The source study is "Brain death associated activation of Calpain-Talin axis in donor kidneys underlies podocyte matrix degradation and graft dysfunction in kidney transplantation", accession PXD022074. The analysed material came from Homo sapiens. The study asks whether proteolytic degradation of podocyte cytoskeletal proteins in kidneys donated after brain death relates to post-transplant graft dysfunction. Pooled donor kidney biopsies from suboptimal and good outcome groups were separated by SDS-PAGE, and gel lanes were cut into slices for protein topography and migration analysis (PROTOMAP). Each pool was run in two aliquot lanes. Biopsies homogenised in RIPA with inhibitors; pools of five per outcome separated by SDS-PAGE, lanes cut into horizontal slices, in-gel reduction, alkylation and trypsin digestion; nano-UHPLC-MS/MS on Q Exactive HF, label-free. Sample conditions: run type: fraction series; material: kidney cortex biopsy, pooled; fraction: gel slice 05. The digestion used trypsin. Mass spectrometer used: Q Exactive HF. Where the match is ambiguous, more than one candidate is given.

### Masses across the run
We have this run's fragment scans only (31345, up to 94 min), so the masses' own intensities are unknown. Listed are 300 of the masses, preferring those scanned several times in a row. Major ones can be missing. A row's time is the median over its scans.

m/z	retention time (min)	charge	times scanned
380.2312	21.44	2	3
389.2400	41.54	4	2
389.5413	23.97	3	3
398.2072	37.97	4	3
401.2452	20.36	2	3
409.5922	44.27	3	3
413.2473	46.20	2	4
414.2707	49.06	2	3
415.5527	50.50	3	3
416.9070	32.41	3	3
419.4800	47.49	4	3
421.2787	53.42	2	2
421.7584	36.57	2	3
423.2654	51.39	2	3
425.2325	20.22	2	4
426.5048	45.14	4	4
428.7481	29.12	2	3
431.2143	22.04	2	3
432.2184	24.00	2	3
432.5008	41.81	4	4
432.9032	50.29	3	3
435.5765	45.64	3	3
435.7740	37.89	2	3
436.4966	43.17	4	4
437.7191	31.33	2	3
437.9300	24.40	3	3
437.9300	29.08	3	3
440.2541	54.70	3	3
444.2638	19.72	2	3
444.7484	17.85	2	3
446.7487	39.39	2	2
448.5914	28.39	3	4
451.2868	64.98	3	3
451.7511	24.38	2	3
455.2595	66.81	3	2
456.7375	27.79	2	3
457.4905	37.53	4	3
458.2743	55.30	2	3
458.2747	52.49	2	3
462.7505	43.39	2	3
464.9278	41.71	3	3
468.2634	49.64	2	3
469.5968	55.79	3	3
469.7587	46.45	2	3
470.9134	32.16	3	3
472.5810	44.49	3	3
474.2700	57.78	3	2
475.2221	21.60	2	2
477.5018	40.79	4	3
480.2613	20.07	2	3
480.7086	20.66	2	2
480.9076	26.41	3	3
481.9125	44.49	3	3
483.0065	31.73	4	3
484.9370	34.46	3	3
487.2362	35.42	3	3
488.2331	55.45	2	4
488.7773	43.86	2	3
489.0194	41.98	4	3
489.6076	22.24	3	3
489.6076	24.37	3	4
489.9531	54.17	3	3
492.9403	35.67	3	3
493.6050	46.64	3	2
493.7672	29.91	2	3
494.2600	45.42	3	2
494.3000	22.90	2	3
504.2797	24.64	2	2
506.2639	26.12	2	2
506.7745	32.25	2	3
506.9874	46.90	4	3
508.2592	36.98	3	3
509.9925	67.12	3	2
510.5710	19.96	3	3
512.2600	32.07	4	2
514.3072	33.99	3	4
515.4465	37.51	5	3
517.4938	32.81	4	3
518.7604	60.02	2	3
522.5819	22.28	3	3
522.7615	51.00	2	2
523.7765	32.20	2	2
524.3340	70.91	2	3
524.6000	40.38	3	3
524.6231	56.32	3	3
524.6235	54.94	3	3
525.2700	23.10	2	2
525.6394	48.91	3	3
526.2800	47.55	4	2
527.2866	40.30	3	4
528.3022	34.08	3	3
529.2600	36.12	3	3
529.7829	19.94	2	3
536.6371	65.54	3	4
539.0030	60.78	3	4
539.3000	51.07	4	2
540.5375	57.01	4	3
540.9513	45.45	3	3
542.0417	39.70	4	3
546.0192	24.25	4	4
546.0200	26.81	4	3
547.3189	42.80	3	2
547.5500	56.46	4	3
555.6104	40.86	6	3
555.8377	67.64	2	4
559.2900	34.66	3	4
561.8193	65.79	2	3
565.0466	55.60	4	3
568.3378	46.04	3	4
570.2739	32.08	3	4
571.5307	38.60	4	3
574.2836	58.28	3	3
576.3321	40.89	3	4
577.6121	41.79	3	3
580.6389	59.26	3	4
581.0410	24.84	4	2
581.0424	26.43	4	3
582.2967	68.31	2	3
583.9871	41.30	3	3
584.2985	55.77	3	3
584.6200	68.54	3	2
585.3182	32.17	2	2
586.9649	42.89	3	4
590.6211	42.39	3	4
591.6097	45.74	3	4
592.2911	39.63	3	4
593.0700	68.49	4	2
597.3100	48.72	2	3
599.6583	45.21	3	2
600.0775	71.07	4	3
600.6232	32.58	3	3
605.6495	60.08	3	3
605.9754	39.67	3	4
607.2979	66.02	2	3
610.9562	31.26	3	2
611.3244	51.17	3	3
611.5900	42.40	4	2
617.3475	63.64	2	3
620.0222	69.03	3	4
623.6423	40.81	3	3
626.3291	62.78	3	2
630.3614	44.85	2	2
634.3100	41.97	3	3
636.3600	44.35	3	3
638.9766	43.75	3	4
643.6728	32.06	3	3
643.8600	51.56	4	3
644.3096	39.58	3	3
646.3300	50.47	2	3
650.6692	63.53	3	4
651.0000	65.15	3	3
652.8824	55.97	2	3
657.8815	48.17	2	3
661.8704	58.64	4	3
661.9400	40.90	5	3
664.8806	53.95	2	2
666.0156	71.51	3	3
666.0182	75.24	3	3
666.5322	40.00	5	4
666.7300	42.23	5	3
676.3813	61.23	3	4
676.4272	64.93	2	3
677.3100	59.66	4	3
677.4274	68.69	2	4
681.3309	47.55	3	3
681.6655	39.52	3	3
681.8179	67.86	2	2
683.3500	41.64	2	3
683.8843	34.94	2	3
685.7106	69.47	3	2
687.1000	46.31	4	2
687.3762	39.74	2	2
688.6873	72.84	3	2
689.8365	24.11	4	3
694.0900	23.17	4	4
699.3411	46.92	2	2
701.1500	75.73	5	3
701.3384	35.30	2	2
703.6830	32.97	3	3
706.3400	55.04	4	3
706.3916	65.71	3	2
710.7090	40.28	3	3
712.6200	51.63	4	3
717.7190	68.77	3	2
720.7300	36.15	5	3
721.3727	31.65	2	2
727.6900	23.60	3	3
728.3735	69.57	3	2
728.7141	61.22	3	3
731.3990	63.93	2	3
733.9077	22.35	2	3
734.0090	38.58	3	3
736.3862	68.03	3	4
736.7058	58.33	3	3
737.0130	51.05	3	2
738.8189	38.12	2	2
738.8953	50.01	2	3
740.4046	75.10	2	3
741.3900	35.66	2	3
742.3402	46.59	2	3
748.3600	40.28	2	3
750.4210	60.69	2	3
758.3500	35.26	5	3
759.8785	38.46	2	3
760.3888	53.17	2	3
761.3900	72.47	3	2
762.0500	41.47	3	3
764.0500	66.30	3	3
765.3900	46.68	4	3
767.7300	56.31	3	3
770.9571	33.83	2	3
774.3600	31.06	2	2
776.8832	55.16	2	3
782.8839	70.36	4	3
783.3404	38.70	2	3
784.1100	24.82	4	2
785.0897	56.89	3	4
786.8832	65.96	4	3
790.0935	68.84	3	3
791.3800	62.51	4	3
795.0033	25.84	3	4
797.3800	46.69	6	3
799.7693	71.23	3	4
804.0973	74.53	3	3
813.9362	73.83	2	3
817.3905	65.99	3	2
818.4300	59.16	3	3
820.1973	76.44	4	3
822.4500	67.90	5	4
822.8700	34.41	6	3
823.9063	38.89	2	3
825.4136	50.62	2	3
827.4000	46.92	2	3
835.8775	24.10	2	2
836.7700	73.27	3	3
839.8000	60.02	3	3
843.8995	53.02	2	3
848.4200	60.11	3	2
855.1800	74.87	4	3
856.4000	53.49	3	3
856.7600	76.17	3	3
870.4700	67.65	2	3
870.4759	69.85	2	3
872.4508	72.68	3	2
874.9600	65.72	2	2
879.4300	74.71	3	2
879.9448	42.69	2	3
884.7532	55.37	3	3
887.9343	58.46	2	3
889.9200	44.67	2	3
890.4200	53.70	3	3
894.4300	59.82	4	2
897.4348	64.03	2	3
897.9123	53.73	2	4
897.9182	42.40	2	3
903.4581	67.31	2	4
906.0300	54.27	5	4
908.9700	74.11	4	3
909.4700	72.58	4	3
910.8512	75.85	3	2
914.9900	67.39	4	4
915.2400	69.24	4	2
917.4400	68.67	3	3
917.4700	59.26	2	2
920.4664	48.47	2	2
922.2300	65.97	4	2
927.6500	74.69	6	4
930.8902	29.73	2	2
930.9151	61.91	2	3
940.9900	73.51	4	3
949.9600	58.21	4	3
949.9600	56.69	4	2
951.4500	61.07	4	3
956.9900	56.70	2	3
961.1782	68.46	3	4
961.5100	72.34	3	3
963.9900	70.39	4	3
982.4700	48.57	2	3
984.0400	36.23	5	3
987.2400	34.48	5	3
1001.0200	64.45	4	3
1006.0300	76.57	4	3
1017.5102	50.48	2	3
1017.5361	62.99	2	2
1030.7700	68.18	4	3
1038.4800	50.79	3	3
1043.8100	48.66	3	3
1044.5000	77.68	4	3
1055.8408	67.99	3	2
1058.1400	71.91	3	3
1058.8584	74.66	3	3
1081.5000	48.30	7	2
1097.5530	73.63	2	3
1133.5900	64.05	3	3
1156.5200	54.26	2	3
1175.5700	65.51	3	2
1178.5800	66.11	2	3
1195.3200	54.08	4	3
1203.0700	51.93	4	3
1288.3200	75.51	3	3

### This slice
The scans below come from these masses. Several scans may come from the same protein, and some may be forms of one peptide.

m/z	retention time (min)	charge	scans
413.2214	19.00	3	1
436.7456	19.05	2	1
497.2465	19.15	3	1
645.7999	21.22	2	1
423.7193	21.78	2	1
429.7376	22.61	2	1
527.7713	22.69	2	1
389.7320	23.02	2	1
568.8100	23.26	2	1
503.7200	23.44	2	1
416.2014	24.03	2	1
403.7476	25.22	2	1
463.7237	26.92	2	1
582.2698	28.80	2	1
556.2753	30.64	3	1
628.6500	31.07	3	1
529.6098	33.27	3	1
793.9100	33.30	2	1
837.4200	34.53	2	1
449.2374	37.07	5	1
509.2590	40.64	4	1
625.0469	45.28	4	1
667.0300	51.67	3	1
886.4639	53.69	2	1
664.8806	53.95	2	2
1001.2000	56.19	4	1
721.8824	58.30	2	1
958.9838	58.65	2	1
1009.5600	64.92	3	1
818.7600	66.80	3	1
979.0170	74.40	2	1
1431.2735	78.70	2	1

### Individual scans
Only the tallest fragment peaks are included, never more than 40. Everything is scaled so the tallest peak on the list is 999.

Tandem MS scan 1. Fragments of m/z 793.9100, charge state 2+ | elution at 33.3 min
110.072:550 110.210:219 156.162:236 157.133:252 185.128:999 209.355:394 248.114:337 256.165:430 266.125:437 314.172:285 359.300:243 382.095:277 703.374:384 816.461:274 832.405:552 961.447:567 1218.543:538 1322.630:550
Candidate: LAALEQEEAEAREK (prob. 90%)
Annotation: 157.133 [a2+] | 185.128 [b2+] | 256.165 [b3+] | 703.374 [y6+] | 832.405 [y7+] | 961.447 [y8+] | 1218.543 [y10+]

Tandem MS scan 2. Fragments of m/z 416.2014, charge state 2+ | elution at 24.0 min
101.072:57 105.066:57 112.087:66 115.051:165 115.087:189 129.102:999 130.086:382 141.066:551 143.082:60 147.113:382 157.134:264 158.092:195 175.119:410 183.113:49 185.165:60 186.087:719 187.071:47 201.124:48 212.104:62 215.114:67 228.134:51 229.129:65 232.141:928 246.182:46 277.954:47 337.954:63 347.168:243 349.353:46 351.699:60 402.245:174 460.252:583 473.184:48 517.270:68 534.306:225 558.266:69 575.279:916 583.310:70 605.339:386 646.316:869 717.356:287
Candidate: GGAADLDGR (prob. 99%)
Annotation: 112.087 [Imm-R-NH3] | 115.051 [b2+] | 115.087 [internal AA-CO] | 143.082 [internal AA] | 158.092 [a3+] | 175.119 [y1+] | 186.087 [b3+] | 187.071 [internal AD] | 215.114 [y2-NH3+] | 232.141 [y2+] | 347.168 [y3+] | 460.252 [y4+] | 575.279 [y5+] | 646.316 [y6+] | 717.356 [y7+]

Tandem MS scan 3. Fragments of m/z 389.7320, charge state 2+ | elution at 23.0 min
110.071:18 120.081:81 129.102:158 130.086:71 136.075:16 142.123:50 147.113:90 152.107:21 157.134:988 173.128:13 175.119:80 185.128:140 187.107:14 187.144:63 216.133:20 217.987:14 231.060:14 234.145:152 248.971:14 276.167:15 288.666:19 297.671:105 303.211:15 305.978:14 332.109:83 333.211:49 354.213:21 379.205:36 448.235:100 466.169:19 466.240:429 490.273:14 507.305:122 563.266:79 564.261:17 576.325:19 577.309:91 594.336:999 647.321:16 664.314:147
Candidate: AISGFRK (prob. 99%)
Annotation: 120.081 [Imm-F] | 129.102 [y1-H2O+] | 130.086 [y1-NH3+] | 147.113 [y1+] | 157.134 [a2+] | 185.128 [b2+] | 288.666 [y5-H2O++] | 297.671 [y5++] | 303.211 [y2+] | 354.213 [y6++] | 490.273 [y4-NH3+] | 507.305 [y4+] | 576.325 [y5-H2O+] | 577.309 [y5-NH3+] | 594.336 [y5+]

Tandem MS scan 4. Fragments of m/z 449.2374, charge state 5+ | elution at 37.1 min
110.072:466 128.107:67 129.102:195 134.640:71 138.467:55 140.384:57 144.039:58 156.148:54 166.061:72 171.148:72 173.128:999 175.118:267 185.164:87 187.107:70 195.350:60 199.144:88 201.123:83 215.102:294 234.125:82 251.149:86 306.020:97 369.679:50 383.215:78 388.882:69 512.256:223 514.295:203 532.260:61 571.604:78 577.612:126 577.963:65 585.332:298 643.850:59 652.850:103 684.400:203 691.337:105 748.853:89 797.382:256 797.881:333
Candidate: SIVVIHPDTGRELSPEEAHR (prob. 99%)
Annotation: 110.072 [Imm-H] | 171.148 [internal VV-CO] | 173.128 [a2+] | 175.118 [y1+] | 199.144 [internal VV] | 201.123 [b2+] | 251.149 [internal IH] | 369.679 [y6++] | 383.215 [y3+] | 512.256 [y4+] | 577.612 [y15+++] | 643.850 [b12-H2O++] | 652.850 [b12++] | 691.337 [y12++] | 748.853 [y13++] | 797.382 [y14++] | 797.881 [y14++ 13C]

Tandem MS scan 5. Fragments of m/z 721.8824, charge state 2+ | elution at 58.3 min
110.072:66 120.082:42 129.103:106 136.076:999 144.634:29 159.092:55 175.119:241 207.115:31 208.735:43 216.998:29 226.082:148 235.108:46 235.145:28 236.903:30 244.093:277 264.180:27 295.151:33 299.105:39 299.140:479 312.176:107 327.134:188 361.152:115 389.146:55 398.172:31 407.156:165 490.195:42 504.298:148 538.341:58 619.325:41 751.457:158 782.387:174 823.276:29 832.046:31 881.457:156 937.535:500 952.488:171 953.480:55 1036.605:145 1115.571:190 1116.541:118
Candidate: ENYVWNVLLHR (prob. 99%)
Annotation: 110.072 [Imm-H] | 136.076 [Imm-Y] | 159.092 [Imm-W] | 175.119 [y1+] | 226.082 [b2-H2O+] | 244.093 [b2+] | 295.151 [y2-NH3+] | 312.176 [y2+] | 389.146 [b3-H2O+] | 407.156 [b3+] | 538.341 [y4+] | 751.457 [y6+] | 937.535 [y7+] | 1036.605 [y8+]
Probable co-eluting peptide: YYYAVYDMVVR (2+), giving 327.134 [b2+] | 490.195 [b3+] | 504.298 [y4+] | 619.325 [y5+] | 782.387 [y6+] | 881.457 [y7+] | 952.488 [y8+]

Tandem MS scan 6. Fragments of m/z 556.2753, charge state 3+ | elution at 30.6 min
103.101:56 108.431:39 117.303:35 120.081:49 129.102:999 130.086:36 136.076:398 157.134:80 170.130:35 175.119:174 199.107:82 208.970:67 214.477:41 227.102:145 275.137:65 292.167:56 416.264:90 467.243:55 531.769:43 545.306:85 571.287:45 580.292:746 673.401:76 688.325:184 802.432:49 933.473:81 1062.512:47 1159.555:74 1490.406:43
Candidate: YKTDPEMEKELQR (prob. 99%)
Annotation: 136.076 [Imm-Y] | 175.119 [y1+] | 199.107 [internal PE-CO] | 227.102 [internal PE] | 275.137 [b2-NH3+] | 292.167 [b2+] | 416.264 [y3+] | 467.243 [y7++] | 531.769 [y8++] | 545.306 [y4+] | 571.287 [y9-H2O++] | 580.292 [y9++] | 673.401 [y5+] | 688.325 [y11++] | 802.432 [y6+] | 933.473 [y7+] | 1062.512 [y8+] | 1159.555 [y9+]

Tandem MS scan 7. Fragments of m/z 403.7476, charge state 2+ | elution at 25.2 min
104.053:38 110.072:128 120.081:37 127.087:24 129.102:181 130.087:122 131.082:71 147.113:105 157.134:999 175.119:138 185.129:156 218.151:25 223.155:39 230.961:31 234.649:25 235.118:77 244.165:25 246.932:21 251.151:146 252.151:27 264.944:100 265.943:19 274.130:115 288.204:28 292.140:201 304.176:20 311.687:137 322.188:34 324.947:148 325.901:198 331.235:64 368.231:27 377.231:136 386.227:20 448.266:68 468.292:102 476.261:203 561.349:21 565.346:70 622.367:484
Candidate: AIGPHLAK (prob. 99%)
Annotation: 110.072 [Imm-H] | 129.102 [y1-H2O+] | 130.087 [y1-NH3+] | 147.113 [y1+] | 157.134 [a2+] | 185.129 [b2+] | 218.151 [y2+] | 223.155 [internal HL-CO] | 234.649 [y4++] | 235.118 [internal PH] | 251.151 [internal HL] | 292.140 [internal GPH] | 311.687 [y6++] | 322.188 [internal HLA] | 331.235 [y3+] | 368.231 [y7++] | 448.266 [a5+] | 468.292 [y4+] | 476.261 [b5+] | 565.346 [y5+] | 622.367 [y6+]

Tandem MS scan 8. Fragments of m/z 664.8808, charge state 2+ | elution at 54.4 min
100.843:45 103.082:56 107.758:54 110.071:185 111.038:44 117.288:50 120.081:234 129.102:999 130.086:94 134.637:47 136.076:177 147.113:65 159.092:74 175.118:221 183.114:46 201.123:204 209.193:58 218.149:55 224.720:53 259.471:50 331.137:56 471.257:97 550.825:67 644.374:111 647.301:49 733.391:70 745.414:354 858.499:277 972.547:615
Candidate: DLKNITNELLR (prob. 99%)
Annotation: 175.118 [y1+] | 201.123 [a2+] | 471.257 [b4+] | 550.825 [y9++] | 644.374 [y5+] | 745.414 [y6+] | 858.499 [y7+] | 972.547 [y8+]

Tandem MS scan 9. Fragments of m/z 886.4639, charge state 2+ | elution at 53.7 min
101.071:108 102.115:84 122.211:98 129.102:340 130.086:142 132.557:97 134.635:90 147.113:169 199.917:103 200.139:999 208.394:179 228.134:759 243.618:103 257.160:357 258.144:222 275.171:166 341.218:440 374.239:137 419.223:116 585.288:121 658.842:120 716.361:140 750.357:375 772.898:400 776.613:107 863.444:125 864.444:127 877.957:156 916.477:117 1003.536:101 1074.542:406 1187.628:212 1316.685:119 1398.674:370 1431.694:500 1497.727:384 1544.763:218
Candidate: NLLDEIASREQEVQK (prob. 99%)
Annotation: 101.071 [Imm-Q] | 129.102 [y1-H2O+] | 130.086 [y1-NH3+] | 147.113 [y1+] | 200.139 [a2+] | 228.134 [b2+] | 257.160 [y2-H2O+] | 258.144 [y2-NH3+] | 275.171 [y2+] | 341.218 [b3+] | 374.239 [y3+] | 585.288 [b5+] | 658.842 [y11++] | 716.361 [y12++] | 772.898 [y13++] | 877.957 [p-NH3++] | 916.477 [y7+] | 1003.536 [y8+] | 1074.542 [y9+] | 1187.628 [y10+] | 1316.685 [y11+] | 1398.674 [b12+] | 1431.694 [y12+] | 1497.727 [b13+] | 1544.763 [y13+]

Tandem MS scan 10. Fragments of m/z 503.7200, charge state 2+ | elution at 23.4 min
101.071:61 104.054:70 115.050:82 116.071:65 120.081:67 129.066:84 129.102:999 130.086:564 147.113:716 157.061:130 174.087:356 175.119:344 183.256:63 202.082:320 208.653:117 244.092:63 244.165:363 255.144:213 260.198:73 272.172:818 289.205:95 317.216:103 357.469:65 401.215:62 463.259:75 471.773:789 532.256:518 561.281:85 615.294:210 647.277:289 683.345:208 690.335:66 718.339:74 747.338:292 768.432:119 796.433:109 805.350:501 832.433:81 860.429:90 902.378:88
Candidate: NSGTDMEPR (prob. 90%)
Annotation: 104.054 [Imm-M] | 174.087 [a2+] | 175.119 [y1+] | 202.082 [b2+] | 255.144 [y2-NH3+] | 272.172 [y2+] | 401.215 [y3+] | 532.256 [y4+] | 647.277 [y5+] | 805.350 [y7+]

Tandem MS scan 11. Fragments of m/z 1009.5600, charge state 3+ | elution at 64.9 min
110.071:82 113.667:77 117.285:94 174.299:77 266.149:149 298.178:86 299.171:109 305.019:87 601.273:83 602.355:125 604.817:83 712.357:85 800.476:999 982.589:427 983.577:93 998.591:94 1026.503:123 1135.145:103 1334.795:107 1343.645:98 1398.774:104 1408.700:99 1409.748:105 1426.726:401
Candidate: MLVARDPAGDISVTPPAPAALPVALPTVASK picked at isotope +1 (prob. 60%); alternatively anything else (prob. 40%)
Annotation: 266.149 [internal PPA] | 298.178 [internal VTP] | 602.355 [y6+] | 604.817 [b12-H2O++] | 800.476 [y17++] | 982.589 [y10+] | 1026.503 [b10+] | 1334.795 [y14+] | 1408.700 [b14-H2O+] | 1426.726 [b14+]

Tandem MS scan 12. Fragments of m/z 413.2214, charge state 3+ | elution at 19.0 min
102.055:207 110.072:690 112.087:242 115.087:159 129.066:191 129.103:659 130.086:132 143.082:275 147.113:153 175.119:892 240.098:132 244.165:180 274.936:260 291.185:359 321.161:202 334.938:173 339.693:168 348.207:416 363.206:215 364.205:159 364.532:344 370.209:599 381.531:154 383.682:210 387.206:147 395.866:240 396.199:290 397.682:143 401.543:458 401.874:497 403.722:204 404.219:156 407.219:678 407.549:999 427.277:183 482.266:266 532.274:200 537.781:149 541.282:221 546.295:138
Candidate: EQRENHLRR (prob. 99%)
Annotation: 102.055 [a1+] | 110.072 [Imm-H] | 112.087 [Imm-R-NH3] | 175.119 [y1+] | 240.098 [b2-H2O+] | 291.185 [y4++] | 339.693 [y5-NH3++] | 348.207 [y5++] | 370.209 [y8+++] | 396.199 [b3-H2O+] | 397.682 [b6++] | 403.722 [y6-H2O++] | 404.219 [y6-NH3++] | 407.219 [p-H2O+++] | 407.549 [p-NH3+++] | 427.277 [y3-NH3+] | 482.266 [y7-NH3++] | 532.274 [b8++] | 546.295 [y8-NH3++]

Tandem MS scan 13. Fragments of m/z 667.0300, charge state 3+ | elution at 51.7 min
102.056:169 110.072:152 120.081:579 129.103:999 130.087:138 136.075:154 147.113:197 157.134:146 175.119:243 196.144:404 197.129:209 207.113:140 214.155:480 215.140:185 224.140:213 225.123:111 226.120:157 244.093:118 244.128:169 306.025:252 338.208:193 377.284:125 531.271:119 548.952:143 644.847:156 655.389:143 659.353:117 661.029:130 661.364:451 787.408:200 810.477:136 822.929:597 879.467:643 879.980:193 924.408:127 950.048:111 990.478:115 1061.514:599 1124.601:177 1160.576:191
Candidate: QLLAGLDKVASDLDRQEK (prob. 90%)
Annotation: 102.056 [Imm-E] | 129.103 [y1-H2O+] | 130.087 [y1-NH3+] | 147.113 [y1+] | 214.155 [a2+] | 224.140 [b2-H2O+] | 225.123 [b2-NH3+] | 244.128 [internal DK] | 338.208 [b3-NH3+] | 531.271 [y9++] | 548.952 [y15+++] | 644.847 [y11++] | 661.029 [p-H2O+++] | 661.364 [p-NH3+++] | 787.408 [y14++] | 822.929 [y15++] | 879.467 [y16++] | 990.478 [y8+] | 1061.514 [y9+] | 1160.576 [y10+]

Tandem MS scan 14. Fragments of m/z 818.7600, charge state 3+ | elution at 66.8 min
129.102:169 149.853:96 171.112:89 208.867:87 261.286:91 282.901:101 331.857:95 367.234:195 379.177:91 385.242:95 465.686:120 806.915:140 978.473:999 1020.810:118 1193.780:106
Candidate: GLLTIPMDNTEVAQWLRENPR picked at isotope +1 (prob. 60%); alternatively anything else (prob. 40%)
Annotation: 171.112 [b2+] | 367.234 [b4-H2O+] | 385.242 [b4+] | 806.915 [y13++] | 978.473 [y16++]

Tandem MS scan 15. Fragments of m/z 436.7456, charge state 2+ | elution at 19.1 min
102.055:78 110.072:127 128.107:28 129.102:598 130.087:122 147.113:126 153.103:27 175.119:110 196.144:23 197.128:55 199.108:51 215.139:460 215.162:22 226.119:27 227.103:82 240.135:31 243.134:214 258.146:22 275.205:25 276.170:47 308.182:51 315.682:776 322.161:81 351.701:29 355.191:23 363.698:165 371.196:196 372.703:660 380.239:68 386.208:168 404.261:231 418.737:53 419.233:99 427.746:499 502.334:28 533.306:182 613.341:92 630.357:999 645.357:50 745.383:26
Candidate: IEPEKTR (prob. 98%)
Annotation: 102.055 [Imm-E] | 175.119 [y1+] | 199.108 [internal EP-CO] | 215.139 [a2+] | 227.103 [internal EP] | 240.135 [internal EK-H2O] | 243.134 [b2+] | 258.146 [internal EK] | 315.682 [y5++] | 371.196 [y6-H2O++] | 404.261 [y3+] | 533.306 [y4+] | 630.357 [y5+]

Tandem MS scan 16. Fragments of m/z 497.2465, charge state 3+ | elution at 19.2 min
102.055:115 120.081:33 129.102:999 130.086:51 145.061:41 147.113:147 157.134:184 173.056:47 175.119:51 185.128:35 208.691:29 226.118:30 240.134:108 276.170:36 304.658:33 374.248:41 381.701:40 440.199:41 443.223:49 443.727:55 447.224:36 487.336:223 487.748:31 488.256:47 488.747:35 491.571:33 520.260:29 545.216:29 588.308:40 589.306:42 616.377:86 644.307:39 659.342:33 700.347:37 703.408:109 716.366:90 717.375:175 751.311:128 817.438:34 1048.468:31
Candidate: DGDKEQNSELRAK (prob. 99%)
Annotation: 102.055 [Imm-E] | 129.102 [y1-H2O+] | 130.086 [y1-NH3+] | 145.061 [a2+] | 147.113 [y1+] | 173.056 [b2+] | 374.248 [y3+] | 487.336 [y4+] | 491.571 [p-NH3+++] | 545.216 [b5+] | 616.377 [y5+] | 659.342 [y11++] | 703.408 [y6+]

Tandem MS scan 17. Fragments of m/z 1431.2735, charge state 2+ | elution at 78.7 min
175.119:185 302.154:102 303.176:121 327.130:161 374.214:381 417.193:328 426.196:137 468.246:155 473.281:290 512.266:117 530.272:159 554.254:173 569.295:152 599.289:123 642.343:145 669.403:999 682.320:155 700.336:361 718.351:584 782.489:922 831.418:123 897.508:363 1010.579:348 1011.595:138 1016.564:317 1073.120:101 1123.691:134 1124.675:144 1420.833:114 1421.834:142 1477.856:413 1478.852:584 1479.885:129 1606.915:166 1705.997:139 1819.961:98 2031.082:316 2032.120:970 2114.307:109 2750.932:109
Candidate: TSLDLGMIPNDVQGPSLLIDLPVVAQR (prob. 99%)
Annotation: 175.119 [y1+] | 302.154 [internal LGM] | 303.176 [y2+] | 327.130 [internal PND] | 374.214 [y3+] | 417.193 [b4+] | 426.196 [internal PNDV] | 473.281 [y4+] | 512.266 [b5-H2O+] | 530.272 [b5+] | 554.254 [internal PNDVQ] | 569.295 [b6-H2O+] | 669.403 [y6+] | 700.336 [b7-H2O+] | 718.351 [b7+] | 782.489 [y7+] | 831.418 [b8+] | 897.508 [y8+] | 1010.579 [y9+] | 1123.691 [y10+] | 1420.833 [y13+] | 1421.834 [y13+ 13C] | 1477.856 [y14+] | 1478.852 [y14+ 13C] | 2031.082 [y19+]

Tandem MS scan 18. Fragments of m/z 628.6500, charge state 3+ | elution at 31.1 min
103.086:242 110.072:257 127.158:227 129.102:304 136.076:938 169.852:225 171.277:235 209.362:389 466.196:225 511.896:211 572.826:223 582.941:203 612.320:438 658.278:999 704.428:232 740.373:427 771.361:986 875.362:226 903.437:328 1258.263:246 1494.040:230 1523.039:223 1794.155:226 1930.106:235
Candidate: REQEDLPLYQHQATR (prob. 90%)
Annotation: 110.072 [Imm-H] | 136.076 [Imm-Y] | 612.320 [y5+] | 658.278 [b5+] | 740.373 [y6+] | 771.361 [b6+] | 903.437 [y7+]

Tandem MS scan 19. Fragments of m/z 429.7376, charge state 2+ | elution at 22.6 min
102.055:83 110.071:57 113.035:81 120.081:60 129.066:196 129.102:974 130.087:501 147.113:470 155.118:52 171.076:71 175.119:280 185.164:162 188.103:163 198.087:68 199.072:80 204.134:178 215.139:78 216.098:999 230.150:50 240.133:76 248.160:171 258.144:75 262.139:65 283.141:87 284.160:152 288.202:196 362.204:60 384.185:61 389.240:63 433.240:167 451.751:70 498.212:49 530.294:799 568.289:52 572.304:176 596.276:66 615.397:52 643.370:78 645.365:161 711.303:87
Candidate: TNIPANTK (prob. 99%)
Annotation: 129.102 [y1-H2O+] | 130.087 [y1-NH3+] | 147.113 [y1+] | 188.103 [a2+] | 198.087 [b2-H2O+] | 199.072 [b2-NH3+] | 216.098 [b2+] | 230.150 [y2-H2O+] | 248.160 [y2+] | 283.141 [internal PAN] | 362.204 [y3+] | 384.185 [internal PANT] | 433.240 [y4+] | 530.294 [y5+]

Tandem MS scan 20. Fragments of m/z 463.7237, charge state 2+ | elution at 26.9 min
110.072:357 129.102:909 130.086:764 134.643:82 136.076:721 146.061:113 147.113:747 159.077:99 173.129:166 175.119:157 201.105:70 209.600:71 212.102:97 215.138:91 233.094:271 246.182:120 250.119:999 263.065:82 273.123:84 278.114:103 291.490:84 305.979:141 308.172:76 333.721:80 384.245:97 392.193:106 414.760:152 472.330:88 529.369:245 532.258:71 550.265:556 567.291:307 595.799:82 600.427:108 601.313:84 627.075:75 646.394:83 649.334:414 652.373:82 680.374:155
Candidate: NYVGTNMK (prob. 90%)
Annotation: 129.102 [y1-H2O+] | 130.086 [y1-NH3+] | 136.076 [Imm-Y] | 147.113 [y1+] | 159.077 [internal GT] | 250.119 [a2+] | 278.114 [b2+] | 392.193 [y3+] | 532.258 [y5-H2O+] | 550.265 [y5+] | 649.334 [y6+]

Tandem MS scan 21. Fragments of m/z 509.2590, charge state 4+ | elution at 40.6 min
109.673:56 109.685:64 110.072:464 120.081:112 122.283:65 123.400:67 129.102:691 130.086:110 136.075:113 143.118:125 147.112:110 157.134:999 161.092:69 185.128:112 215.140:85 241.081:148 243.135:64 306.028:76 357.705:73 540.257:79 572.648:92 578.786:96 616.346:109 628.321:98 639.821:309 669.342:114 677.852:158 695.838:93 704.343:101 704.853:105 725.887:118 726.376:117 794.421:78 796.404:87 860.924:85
Candidate: ALEEALEAKEEFERQNK (prob. 90%)
Annotation: 120.081 [Imm-F] | 129.102 [y1-H2O+] | 130.086 [y1-NH3+] | 147.112 [y1+] | 157.134 [a2+] | 185.128 [b2+] | 540.257 [y8++] | 639.821 [y10++] | 704.343 [y11++] | 796.404 [y13++] | 860.924 [y14++]

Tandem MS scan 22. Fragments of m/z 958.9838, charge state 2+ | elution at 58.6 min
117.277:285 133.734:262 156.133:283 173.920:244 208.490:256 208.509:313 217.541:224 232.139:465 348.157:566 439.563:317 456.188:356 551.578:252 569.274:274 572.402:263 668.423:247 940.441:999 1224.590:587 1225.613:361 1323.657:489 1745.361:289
Candidate: M(+15.99)SIFVVGINPEGPAAADGR (prob. 90%)
Annotation: 232.139 [y2+] | 348.157 [b3+] | 940.441 [y10+] | 1224.590 [y13+] | 1323.657 [y14+]

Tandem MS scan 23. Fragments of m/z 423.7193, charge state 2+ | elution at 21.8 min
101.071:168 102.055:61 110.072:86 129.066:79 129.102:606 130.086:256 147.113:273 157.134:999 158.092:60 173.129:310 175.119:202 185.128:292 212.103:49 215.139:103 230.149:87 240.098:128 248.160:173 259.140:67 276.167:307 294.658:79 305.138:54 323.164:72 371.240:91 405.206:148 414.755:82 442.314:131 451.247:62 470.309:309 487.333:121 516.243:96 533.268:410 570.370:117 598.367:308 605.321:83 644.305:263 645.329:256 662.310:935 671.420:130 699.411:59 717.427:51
Candidate: ALEQETR (prob. 99%)
Annotation: 101.071 [Imm-Q] | 102.055 [Imm-E] | 157.134 [a2+] | 158.092 [y1-NH3+] | 175.119 [y1+] | 185.128 [b2+] | 259.140 [y2-NH3+] | 276.167 [y2+] | 405.206 [y3+] | 516.243 [y4-NH3+] | 533.268 [y4+] | 644.305 [y5-H2O+] | 662.310 [y5+]

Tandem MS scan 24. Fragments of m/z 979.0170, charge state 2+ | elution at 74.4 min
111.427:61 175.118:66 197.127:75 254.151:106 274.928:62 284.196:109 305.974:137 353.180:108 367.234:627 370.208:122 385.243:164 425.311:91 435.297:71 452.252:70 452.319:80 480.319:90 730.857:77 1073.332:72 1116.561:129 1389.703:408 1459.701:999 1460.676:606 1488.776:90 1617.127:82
Candidate: GLLTIPMDNTEVAQWLR (prob. 90%)
Annotation: 175.118 [y1+] | 284.196 [b3+] | 367.234 [b4-H2O+] | 385.243 [b4+] | 480.319 [b5-H2O+] | 1459.701 [y12+]

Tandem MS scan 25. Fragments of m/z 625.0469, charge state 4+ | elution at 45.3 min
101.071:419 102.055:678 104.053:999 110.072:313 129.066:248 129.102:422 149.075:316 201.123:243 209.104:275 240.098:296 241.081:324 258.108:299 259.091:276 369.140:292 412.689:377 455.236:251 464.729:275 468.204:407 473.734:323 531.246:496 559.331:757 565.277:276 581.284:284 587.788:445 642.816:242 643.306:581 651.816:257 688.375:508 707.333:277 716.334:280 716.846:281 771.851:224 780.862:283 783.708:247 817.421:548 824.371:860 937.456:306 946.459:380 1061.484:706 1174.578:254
Candidate: MQAHIQDLEEQLDEEEGARQK (prob. 99%)
Annotation: 101.071 [Imm-Q] | 102.055 [Imm-E] | 104.053 [Imm-M] | 110.072 [Imm-H] | 129.066 [internal GA] | 129.102 [y1-H2O+] | 209.104 [internal AH] | 240.098 [internal EQ-H2O] | 241.081 [internal EE-H2O] | 258.108 [internal EQ] | 259.091 [internal EE] | 412.689 [b7++] | 464.729 [y8-H2O++] | 468.204 [b4+] | 473.734 [y8++] | 531.246 [y9++] | 559.331 [y5+] | 581.284 [b5+] | 587.788 [y10++] | 642.816 [y11-H2O++] | 643.306 [y11-NH3++] | 651.816 [y11++] | 688.375 [y6+] | 707.333 [y12-H2O++] | 716.334 [y12++] | 771.851 [y13-H2O++] | 780.862 [y13++] | 817.421 [y7+] | 824.371 [b7+] | 937.456 [b8+] | 946.459 [y8+] | 1061.484 [y9+] | 1174.578 [y10+]

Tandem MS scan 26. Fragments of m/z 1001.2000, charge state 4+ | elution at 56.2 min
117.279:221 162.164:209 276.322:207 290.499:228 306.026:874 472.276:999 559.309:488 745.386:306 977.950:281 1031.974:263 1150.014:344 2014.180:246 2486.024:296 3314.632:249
Candidate: RTETSLPETEVDHNMDVNTEEDDDGELALWSPEVK picked at isotope +1 (prob. 55%); alternatively RTETSLPETEVDHNMDVN(+0.98)TEEDDDGELALWSPEVK (prob. 5%); alternatively anything else (prob. 40%)
Deamidation and a 13C precursor both add about 1 Da.
Annotation (best match): 472.276 [y4+] | 559.309 [y5+] | 745.386 [y6+] | 977.950 [b17++] | 1150.014 [b20++]

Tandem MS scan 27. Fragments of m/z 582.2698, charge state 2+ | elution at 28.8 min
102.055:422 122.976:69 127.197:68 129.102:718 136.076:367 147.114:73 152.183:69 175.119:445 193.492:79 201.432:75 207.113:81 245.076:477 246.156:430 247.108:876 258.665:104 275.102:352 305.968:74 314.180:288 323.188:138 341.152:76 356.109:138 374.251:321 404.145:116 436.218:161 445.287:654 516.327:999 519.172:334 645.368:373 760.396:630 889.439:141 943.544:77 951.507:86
Candidate: (-17.03)-QYEDEAAKAR (prob. 99%)
Annotation: 102.055 [Imm-E] | 136.076 [Imm-Y] | 175.119 [y1+] | 245.076 [internal ED] | 246.156 [y2+] | 247.108 [a2+] | 258.665 [y5++] | 275.102 [b2+] | 314.180 [y6-H2O++] | 323.188 [y6++] | 374.251 [y3+] | 404.145 [b3+] | 436.218 [y8-H2O++] | 445.287 [y4+] | 516.327 [y5+] | 519.172 [b4+] | 645.368 [y6+] | 760.396 [y7+] | 889.439 [y8+]

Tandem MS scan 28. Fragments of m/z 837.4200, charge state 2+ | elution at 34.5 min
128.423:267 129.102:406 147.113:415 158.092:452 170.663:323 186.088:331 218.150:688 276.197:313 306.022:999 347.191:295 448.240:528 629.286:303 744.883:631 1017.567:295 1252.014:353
Candidate: NADQVEKNIVDTEAK (prob. 90%)
Annotation: 129.102 [y1-H2O+] | 147.113 [y1+] | 158.092 [a2+] | 186.088 [b2+] | 218.150 [y2+] | 347.191 [y3+] | 448.240 [y4+] | 744.883 [y13++] | 1017.567 [y9+]

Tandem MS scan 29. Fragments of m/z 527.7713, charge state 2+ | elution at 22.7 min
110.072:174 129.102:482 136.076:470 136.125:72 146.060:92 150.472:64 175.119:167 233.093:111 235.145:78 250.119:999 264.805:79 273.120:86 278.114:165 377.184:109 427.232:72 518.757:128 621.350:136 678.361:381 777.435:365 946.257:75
Relative to scan 20, this peptide measures about 128.10 Da heavier. Recurring here: that scan's b2+. Shifted by that mass: that scan's y5+ to 678.361 (y6+ here), y6+ to 777.435 (y7+ here).
Candidate: NYVGTNMKK (prob. 90%)
Annotation: 129.102 [y1-H2O+] | 136.076 [Imm-Y] | 250.119 [a2+] | 273.120 [internal GTN] | 278.114 [b2+] | 377.184 [b3+] | 518.757 [p-H2O++] | 621.350 [y5+] | 678.361 [y6+] | 777.435 [y7+]

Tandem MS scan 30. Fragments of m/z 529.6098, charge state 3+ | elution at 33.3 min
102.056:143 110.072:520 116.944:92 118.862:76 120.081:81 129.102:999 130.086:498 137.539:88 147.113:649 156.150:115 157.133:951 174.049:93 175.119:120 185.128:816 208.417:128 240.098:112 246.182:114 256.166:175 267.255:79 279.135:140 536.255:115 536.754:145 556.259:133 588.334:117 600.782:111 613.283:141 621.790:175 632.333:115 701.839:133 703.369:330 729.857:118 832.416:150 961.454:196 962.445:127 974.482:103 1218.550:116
Same neutral mass as scan 1, in a different charge state and at about the same time. Recurring here: scan 1's b2+, b3+, y6+, y7+, y8+ and y10+.
Candidate: LAALEQEEAEAREK (prob. 90%)
Annotation: 102.056 [Imm-E] | 129.102 [y1-H2O+] | 130.086 [y1-NH3+] | 147.113 [y1+] | 157.133 [a2+] | 185.128 [b2+] | 256.166 [b3+] | 536.255 [y9-H2O++] | 536.754 [y9-NH3++] | 600.782 [y10-H2O++] | 632.333 [y5+] | 701.839 [y12++] | 703.369 [y6+] | 832.416 [y7+] | 961.454 [y8+] | 1218.550 [y10+]

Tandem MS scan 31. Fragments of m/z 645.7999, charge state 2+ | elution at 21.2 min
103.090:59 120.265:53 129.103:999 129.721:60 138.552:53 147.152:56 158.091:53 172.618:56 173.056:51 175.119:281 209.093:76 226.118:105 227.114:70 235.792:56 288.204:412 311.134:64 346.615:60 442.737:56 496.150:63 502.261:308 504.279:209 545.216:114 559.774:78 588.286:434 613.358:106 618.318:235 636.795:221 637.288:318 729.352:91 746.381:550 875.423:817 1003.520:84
Compared with scan 16, this peptide measures about 199.13 Da lighter. Shared peaks include that scan's b2+ and b5+. Moved by the same mass, divided by the ion's charge: scan 16's y3+ to 175.119 (y1+ here), y4+ to 288.204 (y2+ here), y6+ to 504.279 (y4+ here), y11++ to 559.774 (y9++ here).
Candidate: DGDKEQNSELR (prob. 99%)
Annotation: 158.091 [y1-NH3+] | 173.056 [b2+] | 175.119 [y1+] | 288.204 [y2+] | 502.261 [y8++] | 504.279 [y4+] | 545.216 [b5+] | 559.774 [y9++] | 588.286 [y10++] | 618.318 [y5+] | 636.795 [p-H2O++] | 637.288 [p-NH3++] | 729.352 [y6-NH3+] | 746.381 [y6+] | 875.423 [y7+] | 1003.520 [y8+]

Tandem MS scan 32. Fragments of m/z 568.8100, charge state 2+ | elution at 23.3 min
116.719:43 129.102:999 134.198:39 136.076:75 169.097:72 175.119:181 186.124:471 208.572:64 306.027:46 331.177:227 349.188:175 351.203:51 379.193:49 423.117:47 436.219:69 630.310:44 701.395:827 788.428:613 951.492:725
Candidate: GKYSPTVQTR (prob. 90%)
Annotation: 136.076 [Imm-Y] | 169.097 [b2-NH3+] | 175.119 [y1+] | 186.124 [b2+] | 331.177 [b3-H2O+] | 349.188 [b3+] | 351.203 [y6++] | 436.219 [b4+] | 701.395 [y6+] | 788.428 [y7+] | 951.492 [y8+]

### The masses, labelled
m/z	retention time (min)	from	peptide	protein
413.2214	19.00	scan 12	EQRENHLRR	PPL
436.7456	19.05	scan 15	IEPEKTR	PPL
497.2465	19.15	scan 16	DGDKEQNSELRAK	PPL
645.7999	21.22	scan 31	DGDKEQNSELR	PPL
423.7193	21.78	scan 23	ALEQETR	PPL
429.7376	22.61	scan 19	TNIPANTK	NEO1
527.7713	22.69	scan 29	NYVGTNMKK	GBF1
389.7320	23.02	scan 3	AISGFRK	GBF1
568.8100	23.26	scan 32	GKYSPTVQTR	PPL
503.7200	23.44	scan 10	NSGTDMEPR	PATJ
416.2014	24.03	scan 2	GGAADLDGR	PATJ
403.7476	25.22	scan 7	AIGPHLAK	PPL
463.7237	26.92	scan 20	NYVGTNMK	GBF1
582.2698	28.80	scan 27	(-17.03)-QYEDEAAKAR	PPL
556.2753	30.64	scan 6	YKTDPEMEKELQR	PPL
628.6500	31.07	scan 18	REQEDLPLYQHQATR	PATJ
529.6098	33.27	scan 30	LAALEQEEAEAREK	PPL
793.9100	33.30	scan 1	LAALEQEEAEAREK	PPL
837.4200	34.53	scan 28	NADQVEKNIVDTEAK	PPL
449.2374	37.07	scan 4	SIVVIHPDTGRELSPEEAHR	PPL
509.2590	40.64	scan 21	ALEEALEAKEEFERQNK	MYH10
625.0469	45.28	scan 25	MQAHIQDLEEQLDEEEGARQK	MYH10
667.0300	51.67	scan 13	QLLAGLDKVASDLDRQEK	PPL
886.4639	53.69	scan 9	NLLDEIASREQEVQK	PPL
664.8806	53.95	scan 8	DLKNITNELLR	PPL
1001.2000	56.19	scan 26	RTETSLPETEVDHNMDVNTEEDDDGELALWSPEVK picked at isotope +1 (uncertain)	PATJ, if the peptide is right
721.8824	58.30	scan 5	ENYVWNVLLHR	GBF1
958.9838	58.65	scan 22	M(+15.99)SIFVVGINPEGPAAADGR	PATJ
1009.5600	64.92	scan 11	MLVARDPAGDISVTPPAPAALPVALPTVASK picked at isotope +1 (uncertain)	PATJ, if the peptide is right
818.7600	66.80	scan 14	GLLTIPMDNTEVAQWLRENPR picked at isotope +1 (uncertain)	GBF1, if the peptide is right
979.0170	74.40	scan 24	GLLTIPMDNTEVAQWLR	GBF1
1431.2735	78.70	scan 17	TSLDLGMIPNDVQGPSLLIDLPVVAQR	PATJ

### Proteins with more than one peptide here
- Scans 1, 4, 6, 7, 8, 9, 12, 13, 15, 16, 23, 27, 28, 30, 31 and 32: 15 peptides of Periplakin (PPL, O60437). These scans cover residues 11-20, 37-51, 177-197, 506-523, 548-565, 772-786, 980-986, 1136-1145, 1238-1250, 1427-1440 and 1648-1676 of its 1756 residues.
- Scans 2, 10, 17, 18 and 22: 5 peptides of InaD-like protein (PATJ, Q8NI35). These scans cover residues 982-1023, 1262-1280, 1565-1573 and 1667-1675 of its 1801 residues. Scans 11 and 26 may belong here too.
- Scans 3, 5, 20, 24 and 29: 5 peptides of Golgi-specific brefeldin A-resistance guanine nucleotide exchange factor 1 (GBF1, Q92538). These scans cover residues 205-213, 726-742, 897-907 and 955-961 of its 1860 residues. Scan 14 may belong here too.
- Scans 21 and 25: 2 peptides of Myosin-10 (MYH10, P35580). These scans cover residues 948-968 and 1491-1507 of its 1976 residues.